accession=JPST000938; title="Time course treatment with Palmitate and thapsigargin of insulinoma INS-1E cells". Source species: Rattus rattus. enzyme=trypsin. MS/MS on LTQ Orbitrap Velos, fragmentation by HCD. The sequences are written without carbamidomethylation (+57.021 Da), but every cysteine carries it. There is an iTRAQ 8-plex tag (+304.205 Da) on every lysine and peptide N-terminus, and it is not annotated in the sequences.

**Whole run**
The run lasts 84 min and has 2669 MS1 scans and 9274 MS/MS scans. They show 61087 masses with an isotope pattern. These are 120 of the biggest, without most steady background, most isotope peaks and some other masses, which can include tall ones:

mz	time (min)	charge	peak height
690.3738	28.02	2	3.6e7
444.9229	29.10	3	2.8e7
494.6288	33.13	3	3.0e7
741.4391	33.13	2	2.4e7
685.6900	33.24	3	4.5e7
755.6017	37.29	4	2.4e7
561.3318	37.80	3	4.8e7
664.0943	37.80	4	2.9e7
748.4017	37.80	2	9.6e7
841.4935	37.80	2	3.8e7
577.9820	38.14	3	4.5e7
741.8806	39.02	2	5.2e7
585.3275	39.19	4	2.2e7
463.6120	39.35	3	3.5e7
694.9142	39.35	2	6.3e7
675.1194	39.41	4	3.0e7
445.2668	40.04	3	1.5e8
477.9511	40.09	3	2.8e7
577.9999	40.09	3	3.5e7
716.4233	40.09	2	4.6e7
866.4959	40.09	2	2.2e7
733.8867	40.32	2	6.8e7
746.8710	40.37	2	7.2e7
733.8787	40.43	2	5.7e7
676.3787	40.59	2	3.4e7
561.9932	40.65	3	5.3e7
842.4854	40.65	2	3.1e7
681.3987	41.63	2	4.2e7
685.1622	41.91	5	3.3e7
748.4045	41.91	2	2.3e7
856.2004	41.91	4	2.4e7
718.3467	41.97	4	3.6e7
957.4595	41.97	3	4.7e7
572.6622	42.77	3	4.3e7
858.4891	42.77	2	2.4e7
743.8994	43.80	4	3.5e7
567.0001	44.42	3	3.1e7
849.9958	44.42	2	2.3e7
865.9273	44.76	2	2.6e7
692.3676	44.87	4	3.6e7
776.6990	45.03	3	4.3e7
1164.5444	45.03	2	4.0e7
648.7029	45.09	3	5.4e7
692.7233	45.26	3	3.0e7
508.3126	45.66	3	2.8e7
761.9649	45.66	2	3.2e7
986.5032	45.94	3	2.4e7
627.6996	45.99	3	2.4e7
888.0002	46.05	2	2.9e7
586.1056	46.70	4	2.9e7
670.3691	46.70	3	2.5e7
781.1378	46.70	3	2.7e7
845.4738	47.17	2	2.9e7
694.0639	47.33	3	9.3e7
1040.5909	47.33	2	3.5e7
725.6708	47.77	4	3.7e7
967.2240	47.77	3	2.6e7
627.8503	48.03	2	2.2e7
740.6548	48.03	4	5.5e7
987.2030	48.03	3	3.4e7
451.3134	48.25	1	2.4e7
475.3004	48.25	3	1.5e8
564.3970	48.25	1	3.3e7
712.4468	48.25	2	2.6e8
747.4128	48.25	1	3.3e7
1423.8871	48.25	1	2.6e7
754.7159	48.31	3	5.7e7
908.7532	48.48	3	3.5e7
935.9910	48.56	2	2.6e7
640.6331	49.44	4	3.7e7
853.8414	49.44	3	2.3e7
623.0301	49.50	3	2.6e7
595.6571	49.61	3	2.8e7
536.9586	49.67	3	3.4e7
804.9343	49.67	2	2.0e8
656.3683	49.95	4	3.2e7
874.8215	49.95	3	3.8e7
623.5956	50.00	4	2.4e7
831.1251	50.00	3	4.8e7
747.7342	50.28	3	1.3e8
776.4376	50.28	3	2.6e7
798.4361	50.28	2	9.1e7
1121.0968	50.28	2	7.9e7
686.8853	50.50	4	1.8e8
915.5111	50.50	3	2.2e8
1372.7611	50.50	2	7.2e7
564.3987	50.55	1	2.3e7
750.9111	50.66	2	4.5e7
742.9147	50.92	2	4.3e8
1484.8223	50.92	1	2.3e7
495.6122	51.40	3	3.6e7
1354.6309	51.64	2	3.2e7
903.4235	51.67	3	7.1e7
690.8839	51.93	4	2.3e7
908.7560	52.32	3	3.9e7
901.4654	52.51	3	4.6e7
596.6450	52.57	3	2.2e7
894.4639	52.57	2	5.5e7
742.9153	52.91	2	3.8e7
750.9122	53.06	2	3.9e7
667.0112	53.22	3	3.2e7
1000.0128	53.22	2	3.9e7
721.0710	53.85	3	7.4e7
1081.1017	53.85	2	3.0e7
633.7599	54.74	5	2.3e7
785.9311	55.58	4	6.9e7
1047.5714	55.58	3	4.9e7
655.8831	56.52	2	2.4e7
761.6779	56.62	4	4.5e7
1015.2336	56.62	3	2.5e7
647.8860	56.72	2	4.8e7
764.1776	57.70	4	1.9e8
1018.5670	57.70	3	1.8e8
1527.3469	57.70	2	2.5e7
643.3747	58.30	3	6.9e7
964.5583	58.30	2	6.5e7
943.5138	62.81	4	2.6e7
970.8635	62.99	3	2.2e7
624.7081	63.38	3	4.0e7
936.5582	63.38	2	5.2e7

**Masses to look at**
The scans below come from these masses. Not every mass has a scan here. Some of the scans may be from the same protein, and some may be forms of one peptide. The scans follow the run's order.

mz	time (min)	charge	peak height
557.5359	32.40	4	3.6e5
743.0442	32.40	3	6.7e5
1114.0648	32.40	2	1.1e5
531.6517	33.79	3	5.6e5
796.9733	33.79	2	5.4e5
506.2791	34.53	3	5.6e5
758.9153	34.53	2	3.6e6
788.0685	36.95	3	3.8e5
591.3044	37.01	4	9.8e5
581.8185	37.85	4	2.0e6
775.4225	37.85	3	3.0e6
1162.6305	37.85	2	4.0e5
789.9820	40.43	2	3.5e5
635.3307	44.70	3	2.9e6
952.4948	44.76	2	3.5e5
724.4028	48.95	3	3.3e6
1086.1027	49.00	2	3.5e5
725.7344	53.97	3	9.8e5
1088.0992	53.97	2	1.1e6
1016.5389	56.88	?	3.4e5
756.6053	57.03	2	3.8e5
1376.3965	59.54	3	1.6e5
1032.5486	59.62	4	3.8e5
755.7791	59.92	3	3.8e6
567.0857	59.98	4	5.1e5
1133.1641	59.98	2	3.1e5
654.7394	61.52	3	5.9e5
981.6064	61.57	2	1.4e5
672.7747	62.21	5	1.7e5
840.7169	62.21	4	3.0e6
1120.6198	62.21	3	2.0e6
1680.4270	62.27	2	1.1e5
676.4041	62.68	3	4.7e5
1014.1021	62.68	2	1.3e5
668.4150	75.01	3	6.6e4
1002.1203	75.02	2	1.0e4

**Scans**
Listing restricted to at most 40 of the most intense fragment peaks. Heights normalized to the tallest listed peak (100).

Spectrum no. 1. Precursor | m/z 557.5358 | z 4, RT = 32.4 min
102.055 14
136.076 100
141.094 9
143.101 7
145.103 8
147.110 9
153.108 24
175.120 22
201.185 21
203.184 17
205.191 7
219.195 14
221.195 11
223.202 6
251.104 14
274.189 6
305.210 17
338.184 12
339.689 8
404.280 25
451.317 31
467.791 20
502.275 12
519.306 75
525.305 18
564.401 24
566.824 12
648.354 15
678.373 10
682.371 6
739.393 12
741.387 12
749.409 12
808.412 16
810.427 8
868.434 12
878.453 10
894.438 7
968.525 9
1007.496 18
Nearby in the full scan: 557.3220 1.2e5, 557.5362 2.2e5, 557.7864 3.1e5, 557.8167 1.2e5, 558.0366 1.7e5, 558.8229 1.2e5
Possible identities:
  VDYGEYM[Oxidation]DKNNVR, probability 99%
Source protein: Single-stranded DNA-binding protein, mitochondrial (Ssbp1, P28042, Rattus norvegicus)
Fragment matches: 102.055 is E immonium, 136.076 is Y immonium, 175.120 is y1, 274.189 is y2, 305.210 is whole tag, 404.280 is b1, 467.791 is y5²⁺, 502.275 is y4, 519.306 is b2, 525.305 is y6²⁺, 682.371 is b3, 739.393 is b4, 868.434 is b5

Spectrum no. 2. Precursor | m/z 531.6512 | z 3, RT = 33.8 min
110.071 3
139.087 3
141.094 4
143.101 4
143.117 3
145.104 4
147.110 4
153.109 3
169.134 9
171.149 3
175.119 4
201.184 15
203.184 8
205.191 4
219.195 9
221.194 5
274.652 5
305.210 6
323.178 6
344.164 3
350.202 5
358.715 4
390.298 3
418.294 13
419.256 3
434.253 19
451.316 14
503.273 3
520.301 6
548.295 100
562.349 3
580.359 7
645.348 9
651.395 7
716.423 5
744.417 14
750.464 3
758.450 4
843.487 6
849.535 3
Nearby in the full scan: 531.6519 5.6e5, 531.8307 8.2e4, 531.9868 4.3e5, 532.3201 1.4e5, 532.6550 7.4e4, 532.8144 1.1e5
Possible identities:
  ENPVVVAEK, probability 99%
Source protein: AN1-type zinc finger protein 5 (Zfand5, B5DF11, Rattus norvegicus)
Fragment matches: 305.210 is whole tag, 434.253 is b1, 451.316 is y1, 520.301 is a2, 548.295 is b2, 562.349 is y2-H2O, 580.359 is y2, 645.348 is b3, 651.395 is y3, 716.423 is a4, 744.417 is b4, 750.464 is y4, 843.487 is b5, 849.535 is y5

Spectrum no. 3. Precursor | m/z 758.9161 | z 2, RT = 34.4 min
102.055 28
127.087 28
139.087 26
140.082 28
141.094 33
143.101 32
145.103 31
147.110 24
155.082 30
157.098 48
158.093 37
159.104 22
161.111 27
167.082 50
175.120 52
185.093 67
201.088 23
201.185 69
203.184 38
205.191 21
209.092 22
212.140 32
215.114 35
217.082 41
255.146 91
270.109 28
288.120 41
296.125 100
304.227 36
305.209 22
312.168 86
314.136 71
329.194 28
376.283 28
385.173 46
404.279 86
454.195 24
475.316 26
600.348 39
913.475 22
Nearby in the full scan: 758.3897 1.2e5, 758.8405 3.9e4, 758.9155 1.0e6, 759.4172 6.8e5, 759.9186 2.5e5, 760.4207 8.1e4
Possible identities:
  VAEPSEASLGPR, probability 99%
Source protein: Thioredoxin domain-containing protein 15 (Txndc15, Q5BJT4, Rattus norvegicus)
Fragment matches: 102.055 is E immonium, 158.093 is y1-NH3, 175.120 is y1, 255.146 is y2-NH3, 270.109 is internal SEA-H2O, 288.120 is internal SEA, 296.125 is internal EPS-H2O, 305.209 is whole tag, 312.168 is y3-NH3, 314.136 is internal EPS, 329.194 is y3, 376.283 is a1, 385.173 is internal AEPS, 404.279 is b1, 475.316 is b2, 600.348 is y6, 913.475 is y9

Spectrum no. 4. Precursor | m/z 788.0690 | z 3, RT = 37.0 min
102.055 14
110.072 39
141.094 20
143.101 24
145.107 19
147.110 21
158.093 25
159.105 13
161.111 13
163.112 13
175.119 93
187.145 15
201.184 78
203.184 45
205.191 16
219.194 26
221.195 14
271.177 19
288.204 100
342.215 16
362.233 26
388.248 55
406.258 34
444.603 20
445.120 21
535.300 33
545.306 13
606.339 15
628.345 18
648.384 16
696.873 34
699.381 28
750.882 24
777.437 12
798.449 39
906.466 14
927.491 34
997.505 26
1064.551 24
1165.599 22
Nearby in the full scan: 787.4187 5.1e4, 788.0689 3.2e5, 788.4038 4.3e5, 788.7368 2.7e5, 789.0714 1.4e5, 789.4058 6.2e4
Possible identities:
  TLEEEARTHEVAM[Oxidation]QELR, probability 99%
Source protein: Myosin heavy chain 14 (Myh14, A0A8I6A9A3, Rattus norvegicus)
Fragment matches: 102.055 is E immonium, 110.072 is H immonium, 158.093 is y1-NH3, 175.119 is y1, 271.177 is y2-NH3, 288.204 is y2, 406.258 is b1, 545.306 is y4, 628.345 is y5-CH4SO, 648.384 is b3, 699.381 is y6-CH4SO, 750.882 is b10²⁺, 777.437 is b4, 798.449 is y7-CH4SO, 906.466 is b5, 927.491 is y8-CH4SO, 1064.551 is y9-CH4SO, 1165.599 is y10-CH4SO

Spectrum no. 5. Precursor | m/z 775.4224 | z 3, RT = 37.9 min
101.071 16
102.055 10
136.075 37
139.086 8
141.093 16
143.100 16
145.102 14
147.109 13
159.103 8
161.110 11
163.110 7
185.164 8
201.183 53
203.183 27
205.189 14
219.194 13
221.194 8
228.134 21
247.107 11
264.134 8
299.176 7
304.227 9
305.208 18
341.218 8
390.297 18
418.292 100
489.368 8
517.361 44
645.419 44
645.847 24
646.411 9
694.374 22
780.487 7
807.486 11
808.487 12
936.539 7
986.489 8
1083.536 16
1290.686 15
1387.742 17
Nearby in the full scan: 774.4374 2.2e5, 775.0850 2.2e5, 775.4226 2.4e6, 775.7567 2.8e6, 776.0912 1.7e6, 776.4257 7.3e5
Possible identities:
  LVQYEPPQEEKRAE, probability 99%
Source protein: RCG31143 (Mycbp, A6IS38, Rattus norvegicus)
Fragment matches: 101.071 is Q immonium, 102.055 is E immonium, 136.075 is Y immonium, 228.134 is internal VQ, 305.208 is whole tag, 390.297 is a1, 418.292 is b1, 489.368 is a2, 517.361 is b2, 645.419 is b3, 645.847 is y8²⁺, 694.374 is y9²⁺, 780.487 is a4, 807.486 is y4, 808.487 is b4, 936.539 is y5, 1290.686 is y8, 1387.742 is y9

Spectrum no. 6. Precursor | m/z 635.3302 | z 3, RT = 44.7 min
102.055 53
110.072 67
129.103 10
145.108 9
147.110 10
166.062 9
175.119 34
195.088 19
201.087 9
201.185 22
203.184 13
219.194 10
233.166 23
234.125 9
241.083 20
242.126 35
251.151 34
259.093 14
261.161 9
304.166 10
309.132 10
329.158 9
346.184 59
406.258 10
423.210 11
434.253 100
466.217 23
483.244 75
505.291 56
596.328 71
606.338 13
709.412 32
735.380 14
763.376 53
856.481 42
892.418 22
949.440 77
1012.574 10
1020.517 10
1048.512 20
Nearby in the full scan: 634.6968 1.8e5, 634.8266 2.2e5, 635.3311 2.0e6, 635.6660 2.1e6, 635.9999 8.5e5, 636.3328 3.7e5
Possible identities:
  EAEEEGVFILHGNR, probability 99%
Source protein: Glucoside xylosyltransferase 1 (Gxylt1, Q6GX83, Rattus norvegicus)
Fragment matches: 102.055 is E immonium, 110.072 is H immonium, 175.119 is y1, 195.088 is internal HG, 201.087 is internal AE, 233.166 is internal FI-CO, 241.083 is internal EE-H2O, 242.126 is y4²⁺, 251.151 is internal LH, 259.093 is internal EE, 261.161 is internal FI, 304.166 is internal GVF, 309.132 is internal HGN, 329.158 is y3-NH3, 346.184 is y3, 406.258 is a1, 434.253 is b1, 466.217 is y4-NH3, 483.244 is y4, 505.291 is b2, 596.328 is y5, 606.338 is a3, 709.412 is y6, 735.380 is a4, 763.376 is b4, 856.481 is y7, 892.418 is b5, 949.440 is b6, 1012.574 is y9, 1020.517 is a7, 1048.512 is b7

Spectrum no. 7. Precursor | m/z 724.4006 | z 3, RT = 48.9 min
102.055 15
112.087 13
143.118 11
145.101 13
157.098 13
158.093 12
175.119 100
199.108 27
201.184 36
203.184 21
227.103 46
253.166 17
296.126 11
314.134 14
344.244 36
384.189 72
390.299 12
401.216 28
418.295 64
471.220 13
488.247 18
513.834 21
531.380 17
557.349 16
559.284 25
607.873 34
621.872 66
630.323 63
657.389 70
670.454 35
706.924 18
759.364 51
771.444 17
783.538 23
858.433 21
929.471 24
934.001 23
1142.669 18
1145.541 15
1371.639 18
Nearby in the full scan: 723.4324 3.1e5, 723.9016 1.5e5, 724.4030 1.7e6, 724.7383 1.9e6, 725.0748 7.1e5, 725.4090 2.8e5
Possible identities:
  LLRLPESEAVEAASPER, probability 99%
Source protein: Threonylcarbamoyl-AMP synthase (Yrdc, Q499R4, Rattus norvegicus)
Fragment matches: 102.055 is E immonium, 112.087 is R-NH3 immonium, 158.093 is y1-NH3, 175.119 is y1, 199.108 is internal PE-CO, 227.103 is internal PE, 296.126 is internal PES-H2O, 314.134 is internal PES, 344.244 is b3²⁺, 384.189 is y3-NH3, 390.299 is a1, 401.216 is y3, 418.295 is b1, 471.220 is y4-NH3, 488.247 is y4, 513.834 is b6²⁺, 531.380 is b2, 557.349 is b7²⁺, 559.284 is y5, 621.872 is b8²⁺, 630.323 is y6, 657.389 is b9²⁺, 670.454 is b3-NH3, 706.924 is b10²⁺, 759.364 is y7, 771.444 is b11²⁺, 783.538 is b4-NH3, 858.433 is y8, 929.471 is y9, 1145.541 is y11, 1371.639 is y13

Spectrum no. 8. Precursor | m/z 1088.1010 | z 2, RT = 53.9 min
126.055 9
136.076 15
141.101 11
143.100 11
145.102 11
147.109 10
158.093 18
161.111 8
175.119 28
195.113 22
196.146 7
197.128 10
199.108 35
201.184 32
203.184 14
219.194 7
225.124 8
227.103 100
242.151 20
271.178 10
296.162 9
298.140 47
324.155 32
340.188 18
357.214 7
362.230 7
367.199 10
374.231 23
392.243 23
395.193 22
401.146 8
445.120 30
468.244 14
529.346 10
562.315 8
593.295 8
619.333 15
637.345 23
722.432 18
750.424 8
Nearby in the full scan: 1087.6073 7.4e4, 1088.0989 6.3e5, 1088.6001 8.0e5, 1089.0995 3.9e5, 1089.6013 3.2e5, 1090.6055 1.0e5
Possible identities:
  STSGLLYPPEAPELQIR, probability 90%
Source protein: Trafficking protein particle complex subunit 8 (Trappc8, F1M9W9, Rattus norvegicus)
Fragment matches: 136.076 is Y immonium, 158.093 is y1-NH3, 175.119 is y1, 271.178 is y2-NH3, 298.140 is internal PEA, 324.155 is internal PPE, 340.188 is internal PEL, 392.243 is b1, 395.193 is internal PPEA, 468.244 is internal PELQ, 529.346 is y4, 562.315 is b3-H2O, 619.333 is b4-H2O, 637.345 is b4, 722.432 is a5, 750.424 is b5

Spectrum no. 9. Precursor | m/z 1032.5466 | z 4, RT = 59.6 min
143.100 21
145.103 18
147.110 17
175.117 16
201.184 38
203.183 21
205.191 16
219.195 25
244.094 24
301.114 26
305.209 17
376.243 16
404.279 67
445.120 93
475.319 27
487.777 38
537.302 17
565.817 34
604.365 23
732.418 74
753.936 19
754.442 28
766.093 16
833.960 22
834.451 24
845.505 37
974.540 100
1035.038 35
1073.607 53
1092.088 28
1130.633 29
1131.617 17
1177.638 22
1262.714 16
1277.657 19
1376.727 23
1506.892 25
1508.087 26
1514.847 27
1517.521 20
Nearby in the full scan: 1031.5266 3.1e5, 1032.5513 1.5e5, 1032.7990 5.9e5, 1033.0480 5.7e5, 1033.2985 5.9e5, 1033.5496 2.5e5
Possible identities:
  VAEQLEVGM[Oxidation]VGVNEGLISSVECPFGGVKQSGLGR, probability 90%
Source protein: Succinate-semialdehyde dehydrogenase, mitochondrial (Aldh5a1, P51650, Rattus norvegicus)
Fragment matches: 175.117 is y1, 244.094 is internal NE, 301.114 is internal NEG, 305.209 is whole tag, 404.279 is b1, 475.319 is b2, 604.365 is b3, 732.418 is b4, 753.936 is y12²⁺, 754.442 is y12²⁺ isotope, 833.960 is y13²⁺, 834.451 is y13²⁺ isotope, 845.505 is b5, 974.540 is b6, 1035.038 is y17²⁺, 1073.607 is b7, 1130.633 is b8, 1262.714 is y10, 1277.657 is b9, 1376.727 is b10, 1506.892 is y12, 1514.847 is b12-H2O

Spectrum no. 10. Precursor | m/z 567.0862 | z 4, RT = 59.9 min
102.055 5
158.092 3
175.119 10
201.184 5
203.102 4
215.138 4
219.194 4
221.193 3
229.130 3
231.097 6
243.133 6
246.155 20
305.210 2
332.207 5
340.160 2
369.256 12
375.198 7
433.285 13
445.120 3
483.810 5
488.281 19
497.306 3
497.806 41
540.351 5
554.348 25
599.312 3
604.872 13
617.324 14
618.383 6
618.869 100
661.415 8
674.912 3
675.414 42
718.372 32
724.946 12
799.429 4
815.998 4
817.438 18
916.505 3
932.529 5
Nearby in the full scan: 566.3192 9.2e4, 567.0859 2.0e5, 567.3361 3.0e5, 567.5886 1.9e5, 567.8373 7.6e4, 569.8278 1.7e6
Possible identities:
  KQELELVVTELEAR, probability 99%
Source protein: Myosin heavy chain 14 (Myh14, A0A8I6A9A3, Rattus norvegicus)
Fragment matches: 102.055 is E immonium, 158.092 is y1-NH3, 175.119 is y1, 203.102 is internal TE-CO, 215.138 is internal EL-CO, 229.130 is y2-NH3, 231.097 is internal TE, 243.133 is internal EL, 246.155 is y2, 305.210 is whole tag, 369.256 is b1²⁺, 375.198 is y3, 433.285 is b2²⁺, 488.281 is y4, 497.806 is b3²⁺, 554.348 is b4²⁺, 599.312 is y5-H2O, 617.324 is y5, 618.869 is b5²⁺, 675.414 is b6²⁺, 718.372 is y6, 724.946 is b7²⁺, 799.429 is y7-H2O, 815.998 is b9-H2O²⁺, 817.438 is y7, 916.505 is y8

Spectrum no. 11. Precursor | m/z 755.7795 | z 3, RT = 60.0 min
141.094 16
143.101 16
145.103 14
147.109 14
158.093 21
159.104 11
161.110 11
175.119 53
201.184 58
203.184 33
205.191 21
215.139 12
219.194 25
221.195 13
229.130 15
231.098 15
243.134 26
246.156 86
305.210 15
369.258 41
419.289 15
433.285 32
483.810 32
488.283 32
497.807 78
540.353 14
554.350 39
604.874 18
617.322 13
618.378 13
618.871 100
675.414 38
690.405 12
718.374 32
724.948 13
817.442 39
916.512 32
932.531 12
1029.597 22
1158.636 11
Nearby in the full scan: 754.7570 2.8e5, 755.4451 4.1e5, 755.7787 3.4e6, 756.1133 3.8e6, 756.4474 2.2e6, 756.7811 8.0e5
Same neutral mass as scan 10, at another charge and at about the same time. The peaks in common include scan 10's b7²⁺, y1, y2, y4, y5, y6, y7 and y8.
Possible identities:
  KQELELVVTELEAR, probability 99%
Source protein: Myosin heavy chain 14 (Myh14, A0A8I6A9A3, Rattus norvegicus)
Fragment matches: 158.093 is y1-NH3, 175.119 is y1, 215.139 is internal EL-CO, 229.130 is y2-NH3, 231.098 is internal TE, 243.134 is internal EL, 246.156 is y2, 305.210 is whole tag, 369.258 is b1²⁺, 433.285 is b2²⁺, 488.283 is y4, 497.807 is b3²⁺, 554.350 is b4²⁺, 617.322 is y5, 618.871 is b5²⁺, 675.414 is b6²⁺, 718.374 is y6, 724.948 is b7²⁺, 817.442 is y7, 916.512 is y8, 1029.597 is y9, 1158.636 is y10

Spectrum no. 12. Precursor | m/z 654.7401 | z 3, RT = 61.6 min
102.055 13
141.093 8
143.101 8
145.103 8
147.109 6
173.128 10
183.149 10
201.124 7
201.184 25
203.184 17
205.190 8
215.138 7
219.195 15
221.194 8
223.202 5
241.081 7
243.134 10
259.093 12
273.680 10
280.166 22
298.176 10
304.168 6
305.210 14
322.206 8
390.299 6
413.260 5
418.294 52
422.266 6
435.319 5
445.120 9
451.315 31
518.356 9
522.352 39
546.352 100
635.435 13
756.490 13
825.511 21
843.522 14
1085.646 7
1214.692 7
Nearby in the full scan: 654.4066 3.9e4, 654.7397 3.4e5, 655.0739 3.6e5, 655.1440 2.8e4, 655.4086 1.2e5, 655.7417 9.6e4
Possible identities:
  IQPLSLEELLAK, probability 99%
Source protein: Probable ATP-dependent RNA helicase DDX23 (Ddx23, A6KC96, Rattus norvegicus)
Fragment matches: 102.055 is E immonium, 173.128 is internal LS-CO, 201.124 is internal LS, 215.138 is internal LE-CO, 241.081 is internal EE-H2O, 243.134 is internal LE, 259.093 is internal EE, 280.166 is internal PLS-H2O, 298.176 is internal PLS, 305.210 is whole tag, 390.299 is a1, 418.294 is b1, 451.315 is y1, 518.356 is a2, 522.352 is y2, 546.352 is b2, 635.435 is y3, 756.490 is b4, 825.511 is b5-H2O, 843.522 is b5, 1085.646 is b7, 1214.692 is b8

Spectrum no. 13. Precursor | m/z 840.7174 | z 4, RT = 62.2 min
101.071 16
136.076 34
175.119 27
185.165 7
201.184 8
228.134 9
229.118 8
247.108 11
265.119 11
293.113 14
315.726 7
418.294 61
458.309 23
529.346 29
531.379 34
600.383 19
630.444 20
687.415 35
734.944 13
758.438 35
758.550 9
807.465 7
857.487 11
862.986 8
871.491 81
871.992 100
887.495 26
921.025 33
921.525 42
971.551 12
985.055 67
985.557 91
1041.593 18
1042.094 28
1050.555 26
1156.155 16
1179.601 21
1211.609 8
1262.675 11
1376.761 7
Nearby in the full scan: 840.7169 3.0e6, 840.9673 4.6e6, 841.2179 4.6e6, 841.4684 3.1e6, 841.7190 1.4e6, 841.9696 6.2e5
Possible identities:
  LIVQPNTRLEGSEVQLVEYEASAAGLIR, probability 99%
Source protein: Dipeptidyl peptidase 3 (Dpp3, O55096, Rattus norvegicus)
Fragment matches: 101.071 is Q immonium, 136.076 is Y immonium, 175.119 is y1, 228.134 is internal VQ, 229.118 is internal EV, 265.119 is internal EY-CO, 293.113 is internal EY, 418.294 is b1, 458.309 is y4, 529.346 is y5, 531.379 is b2, 600.383 is y6, 630.444 is b3, 687.415 is y7, 734.944 is b10²⁺, 862.986 is b13-NH3²⁺, 871.491 is b13²⁺, 871.992 is b13²⁺ isotope, 887.495 is y9, 921.025 is b14²⁺, 921.525 is b14²⁺ isotope, 985.055 is b15²⁺, 985.557 is b15²⁺ isotope, 1041.593 is b16²⁺, 1042.094 is b16²⁺ isotope, 1050.555 is y10, 1179.601 is y11

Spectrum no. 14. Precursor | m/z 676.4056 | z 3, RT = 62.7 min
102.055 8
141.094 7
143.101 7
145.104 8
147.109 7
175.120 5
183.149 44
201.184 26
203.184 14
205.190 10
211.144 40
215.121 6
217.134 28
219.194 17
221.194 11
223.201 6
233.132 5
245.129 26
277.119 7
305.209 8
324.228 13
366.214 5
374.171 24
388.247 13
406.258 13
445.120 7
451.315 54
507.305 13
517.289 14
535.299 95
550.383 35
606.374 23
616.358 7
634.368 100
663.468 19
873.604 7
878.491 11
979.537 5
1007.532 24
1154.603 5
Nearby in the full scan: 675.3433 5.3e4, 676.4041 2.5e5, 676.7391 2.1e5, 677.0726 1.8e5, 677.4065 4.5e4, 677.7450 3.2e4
Possible identities:
  TEVPFEFPLLVK, probability 99%
Source protein: Vacuolar protein sorting-associated protein 26C (Vps26c, A0A8I6A9V7, Rattus norvegicus)
Fragment matches: 102.055 is E immonium, 183.149 is internal PL-CO, 211.144 is internal PL, 217.134 is internal PF-CO, 245.129 is internal PF, 277.119 is internal FE, 305.209 is whole tag, 324.228 is internal PLL, 374.171 is internal PFE, 406.258 is b1, 451.315 is y1, 507.305 is a2, 517.289 is b2-H2O, 535.299 is b2, 550.383 is y2, 606.374 is a3, 616.358 is b3-H2O, 634.368 is b3, 663.468 is y3, 873.604 is y5, 878.491 is b5, 979.537 is a6, 1007.532 is b6, 1154.603 is b7

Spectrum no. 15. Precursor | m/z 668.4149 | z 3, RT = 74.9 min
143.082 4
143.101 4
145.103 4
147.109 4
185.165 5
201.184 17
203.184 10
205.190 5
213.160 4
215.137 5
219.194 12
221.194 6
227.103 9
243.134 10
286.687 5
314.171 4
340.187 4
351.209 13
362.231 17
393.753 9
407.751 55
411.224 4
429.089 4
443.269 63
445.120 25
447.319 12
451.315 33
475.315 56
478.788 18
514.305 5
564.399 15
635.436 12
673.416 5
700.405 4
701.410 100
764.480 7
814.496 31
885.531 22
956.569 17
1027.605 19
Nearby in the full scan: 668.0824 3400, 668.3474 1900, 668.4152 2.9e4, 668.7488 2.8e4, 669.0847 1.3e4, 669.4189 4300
Possible identities:
  GLPEIAAAVLEALK, probability 99%
Source protein: Probable gluconokinase (Idnk, Q32PY9, Rattus norvegicus)
Fragment matches: 143.082 is internal AA, 185.165 is internal VL-CO, 213.160 is internal VL, 215.137 is internal EI-CO, 227.103 is internal PE, 243.134 is internal EI, 314.171 is internal EIA, 340.187 is internal LPE, 362.231 is b1, 411.224 is internal PEIA, 447.319 is a2, 451.315 is y1, 475.315 is b2, 564.399 is y2, 635.436 is y3, 673.416 is a4, 701.410 is b4, 764.480 is y4, 814.496 is b5, 885.531 is b6, 956.569 is b7, 1027.605 is b8

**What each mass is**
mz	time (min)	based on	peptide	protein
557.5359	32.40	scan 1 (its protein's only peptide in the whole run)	VDYGEYM[Oxidation]DKNNVR	Ssbp1 (rests on one peptide)
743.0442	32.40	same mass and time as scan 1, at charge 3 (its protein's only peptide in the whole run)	VDYGEYM[Oxidation]DKNNVR	Ssbp1 (rests on one peptide)
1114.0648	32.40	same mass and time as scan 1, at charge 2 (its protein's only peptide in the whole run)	VDYGEYM[Oxidation]DKNNVR	Ssbp1 (rests on one peptide)
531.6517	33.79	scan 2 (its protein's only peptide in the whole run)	ENPVVVAEK	Zfand5 (rests on one peptide)
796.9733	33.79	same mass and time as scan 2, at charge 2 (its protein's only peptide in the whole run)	ENPVVVAEK	Zfand5 (rests on one peptide)
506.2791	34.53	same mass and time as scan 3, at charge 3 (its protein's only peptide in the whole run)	VAEPSEASLGPR	Txndc15 (rests on one peptide)
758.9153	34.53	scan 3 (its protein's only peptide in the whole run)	VAEPSEASLGPR	Txndc15 (rests on one peptide)
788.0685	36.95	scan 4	TLEEEARTHEVAM[Oxidation]QELR	Myh14
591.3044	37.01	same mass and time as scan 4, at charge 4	TLEEEARTHEVAM[Oxidation]QELR	Myh14
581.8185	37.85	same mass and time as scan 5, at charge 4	LVQYEPPQEEKRAE	Mycbp
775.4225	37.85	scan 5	LVQYEPPQEEKRAE	Mycbp
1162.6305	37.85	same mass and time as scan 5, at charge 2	LVQYEPPQEEKRAE	Mycbp
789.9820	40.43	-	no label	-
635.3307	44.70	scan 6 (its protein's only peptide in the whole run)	EAEEEGVFILHGNR	Gxylt1 (rests on one peptide)
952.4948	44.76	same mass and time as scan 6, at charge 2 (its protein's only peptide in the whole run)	EAEEEGVFILHGNR	Gxylt1 (rests on one peptide)
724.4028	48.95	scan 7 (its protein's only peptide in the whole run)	LLRLPESEAVEAASPER	Yrdc (rests on one peptide)
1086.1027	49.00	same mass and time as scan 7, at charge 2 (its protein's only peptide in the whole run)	LLRLPESEAVEAASPER	Yrdc (rests on one peptide)
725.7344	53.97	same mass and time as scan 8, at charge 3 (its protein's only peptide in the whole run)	STSGLLYPPEAPELQIR	Trappc8 (rests on one peptide)
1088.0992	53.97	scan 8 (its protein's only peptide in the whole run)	STSGLLYPPEAPELQIR	Trappc8 (rests on one peptide)
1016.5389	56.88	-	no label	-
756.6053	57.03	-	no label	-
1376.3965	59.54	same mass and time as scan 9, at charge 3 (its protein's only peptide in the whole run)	VAEQLEVGM[Oxidation]VGVNEGLISSVECPFGGVKQSGLGR	Aldh5a1 (rests on one peptide)
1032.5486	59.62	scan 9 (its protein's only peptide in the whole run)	VAEQLEVGM[Oxidation]VGVNEGLISSVECPFGGVKQSGLGR	Aldh5a1 (rests on one peptide)
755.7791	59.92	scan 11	KQELELVVTELEAR	Myh14
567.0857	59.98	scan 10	KQELELVVTELEAR	Myh14
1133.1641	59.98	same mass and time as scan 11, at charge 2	KQELELVVTELEAR	Myh14
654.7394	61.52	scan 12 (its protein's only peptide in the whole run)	IQPLSLEELLAK	Ddx23 (rests on one peptide)
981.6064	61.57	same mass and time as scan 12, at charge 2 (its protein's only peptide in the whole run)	IQPLSLEELLAK	Ddx23 (rests on one peptide)
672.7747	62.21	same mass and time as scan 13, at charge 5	LIVQPNTRLEGSEVQLVEYEASAAGLIR	Dpp3
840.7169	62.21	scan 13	LIVQPNTRLEGSEVQLVEYEASAAGLIR	Dpp3
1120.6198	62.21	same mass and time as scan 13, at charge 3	LIVQPNTRLEGSEVQLVEYEASAAGLIR	Dpp3
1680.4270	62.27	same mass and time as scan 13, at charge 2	LIVQPNTRLEGSEVQLVEYEASAAGLIR	Dpp3
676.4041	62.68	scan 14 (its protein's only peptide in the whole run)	TEVPFEFPLLVK	Vps26c (rests on one peptide)
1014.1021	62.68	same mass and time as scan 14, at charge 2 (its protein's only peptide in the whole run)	TEVPFEFPLLVK	Vps26c (rests on one peptide)
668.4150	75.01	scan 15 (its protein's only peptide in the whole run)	GLPEIAAAVLEALK	Idnk (rests on one peptide)
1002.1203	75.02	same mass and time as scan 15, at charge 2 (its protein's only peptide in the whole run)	GLPEIAAAVLEALK	Idnk (rests on one peptide)

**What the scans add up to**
- Scans 4, 10 and 11: 2 peptides of Myosin heavy chain 14 (Myh14, A0A8I6A9A3, Rattus norvegicus). These scans cover residues 979-992 and 1244-1260 of its 2041 residues.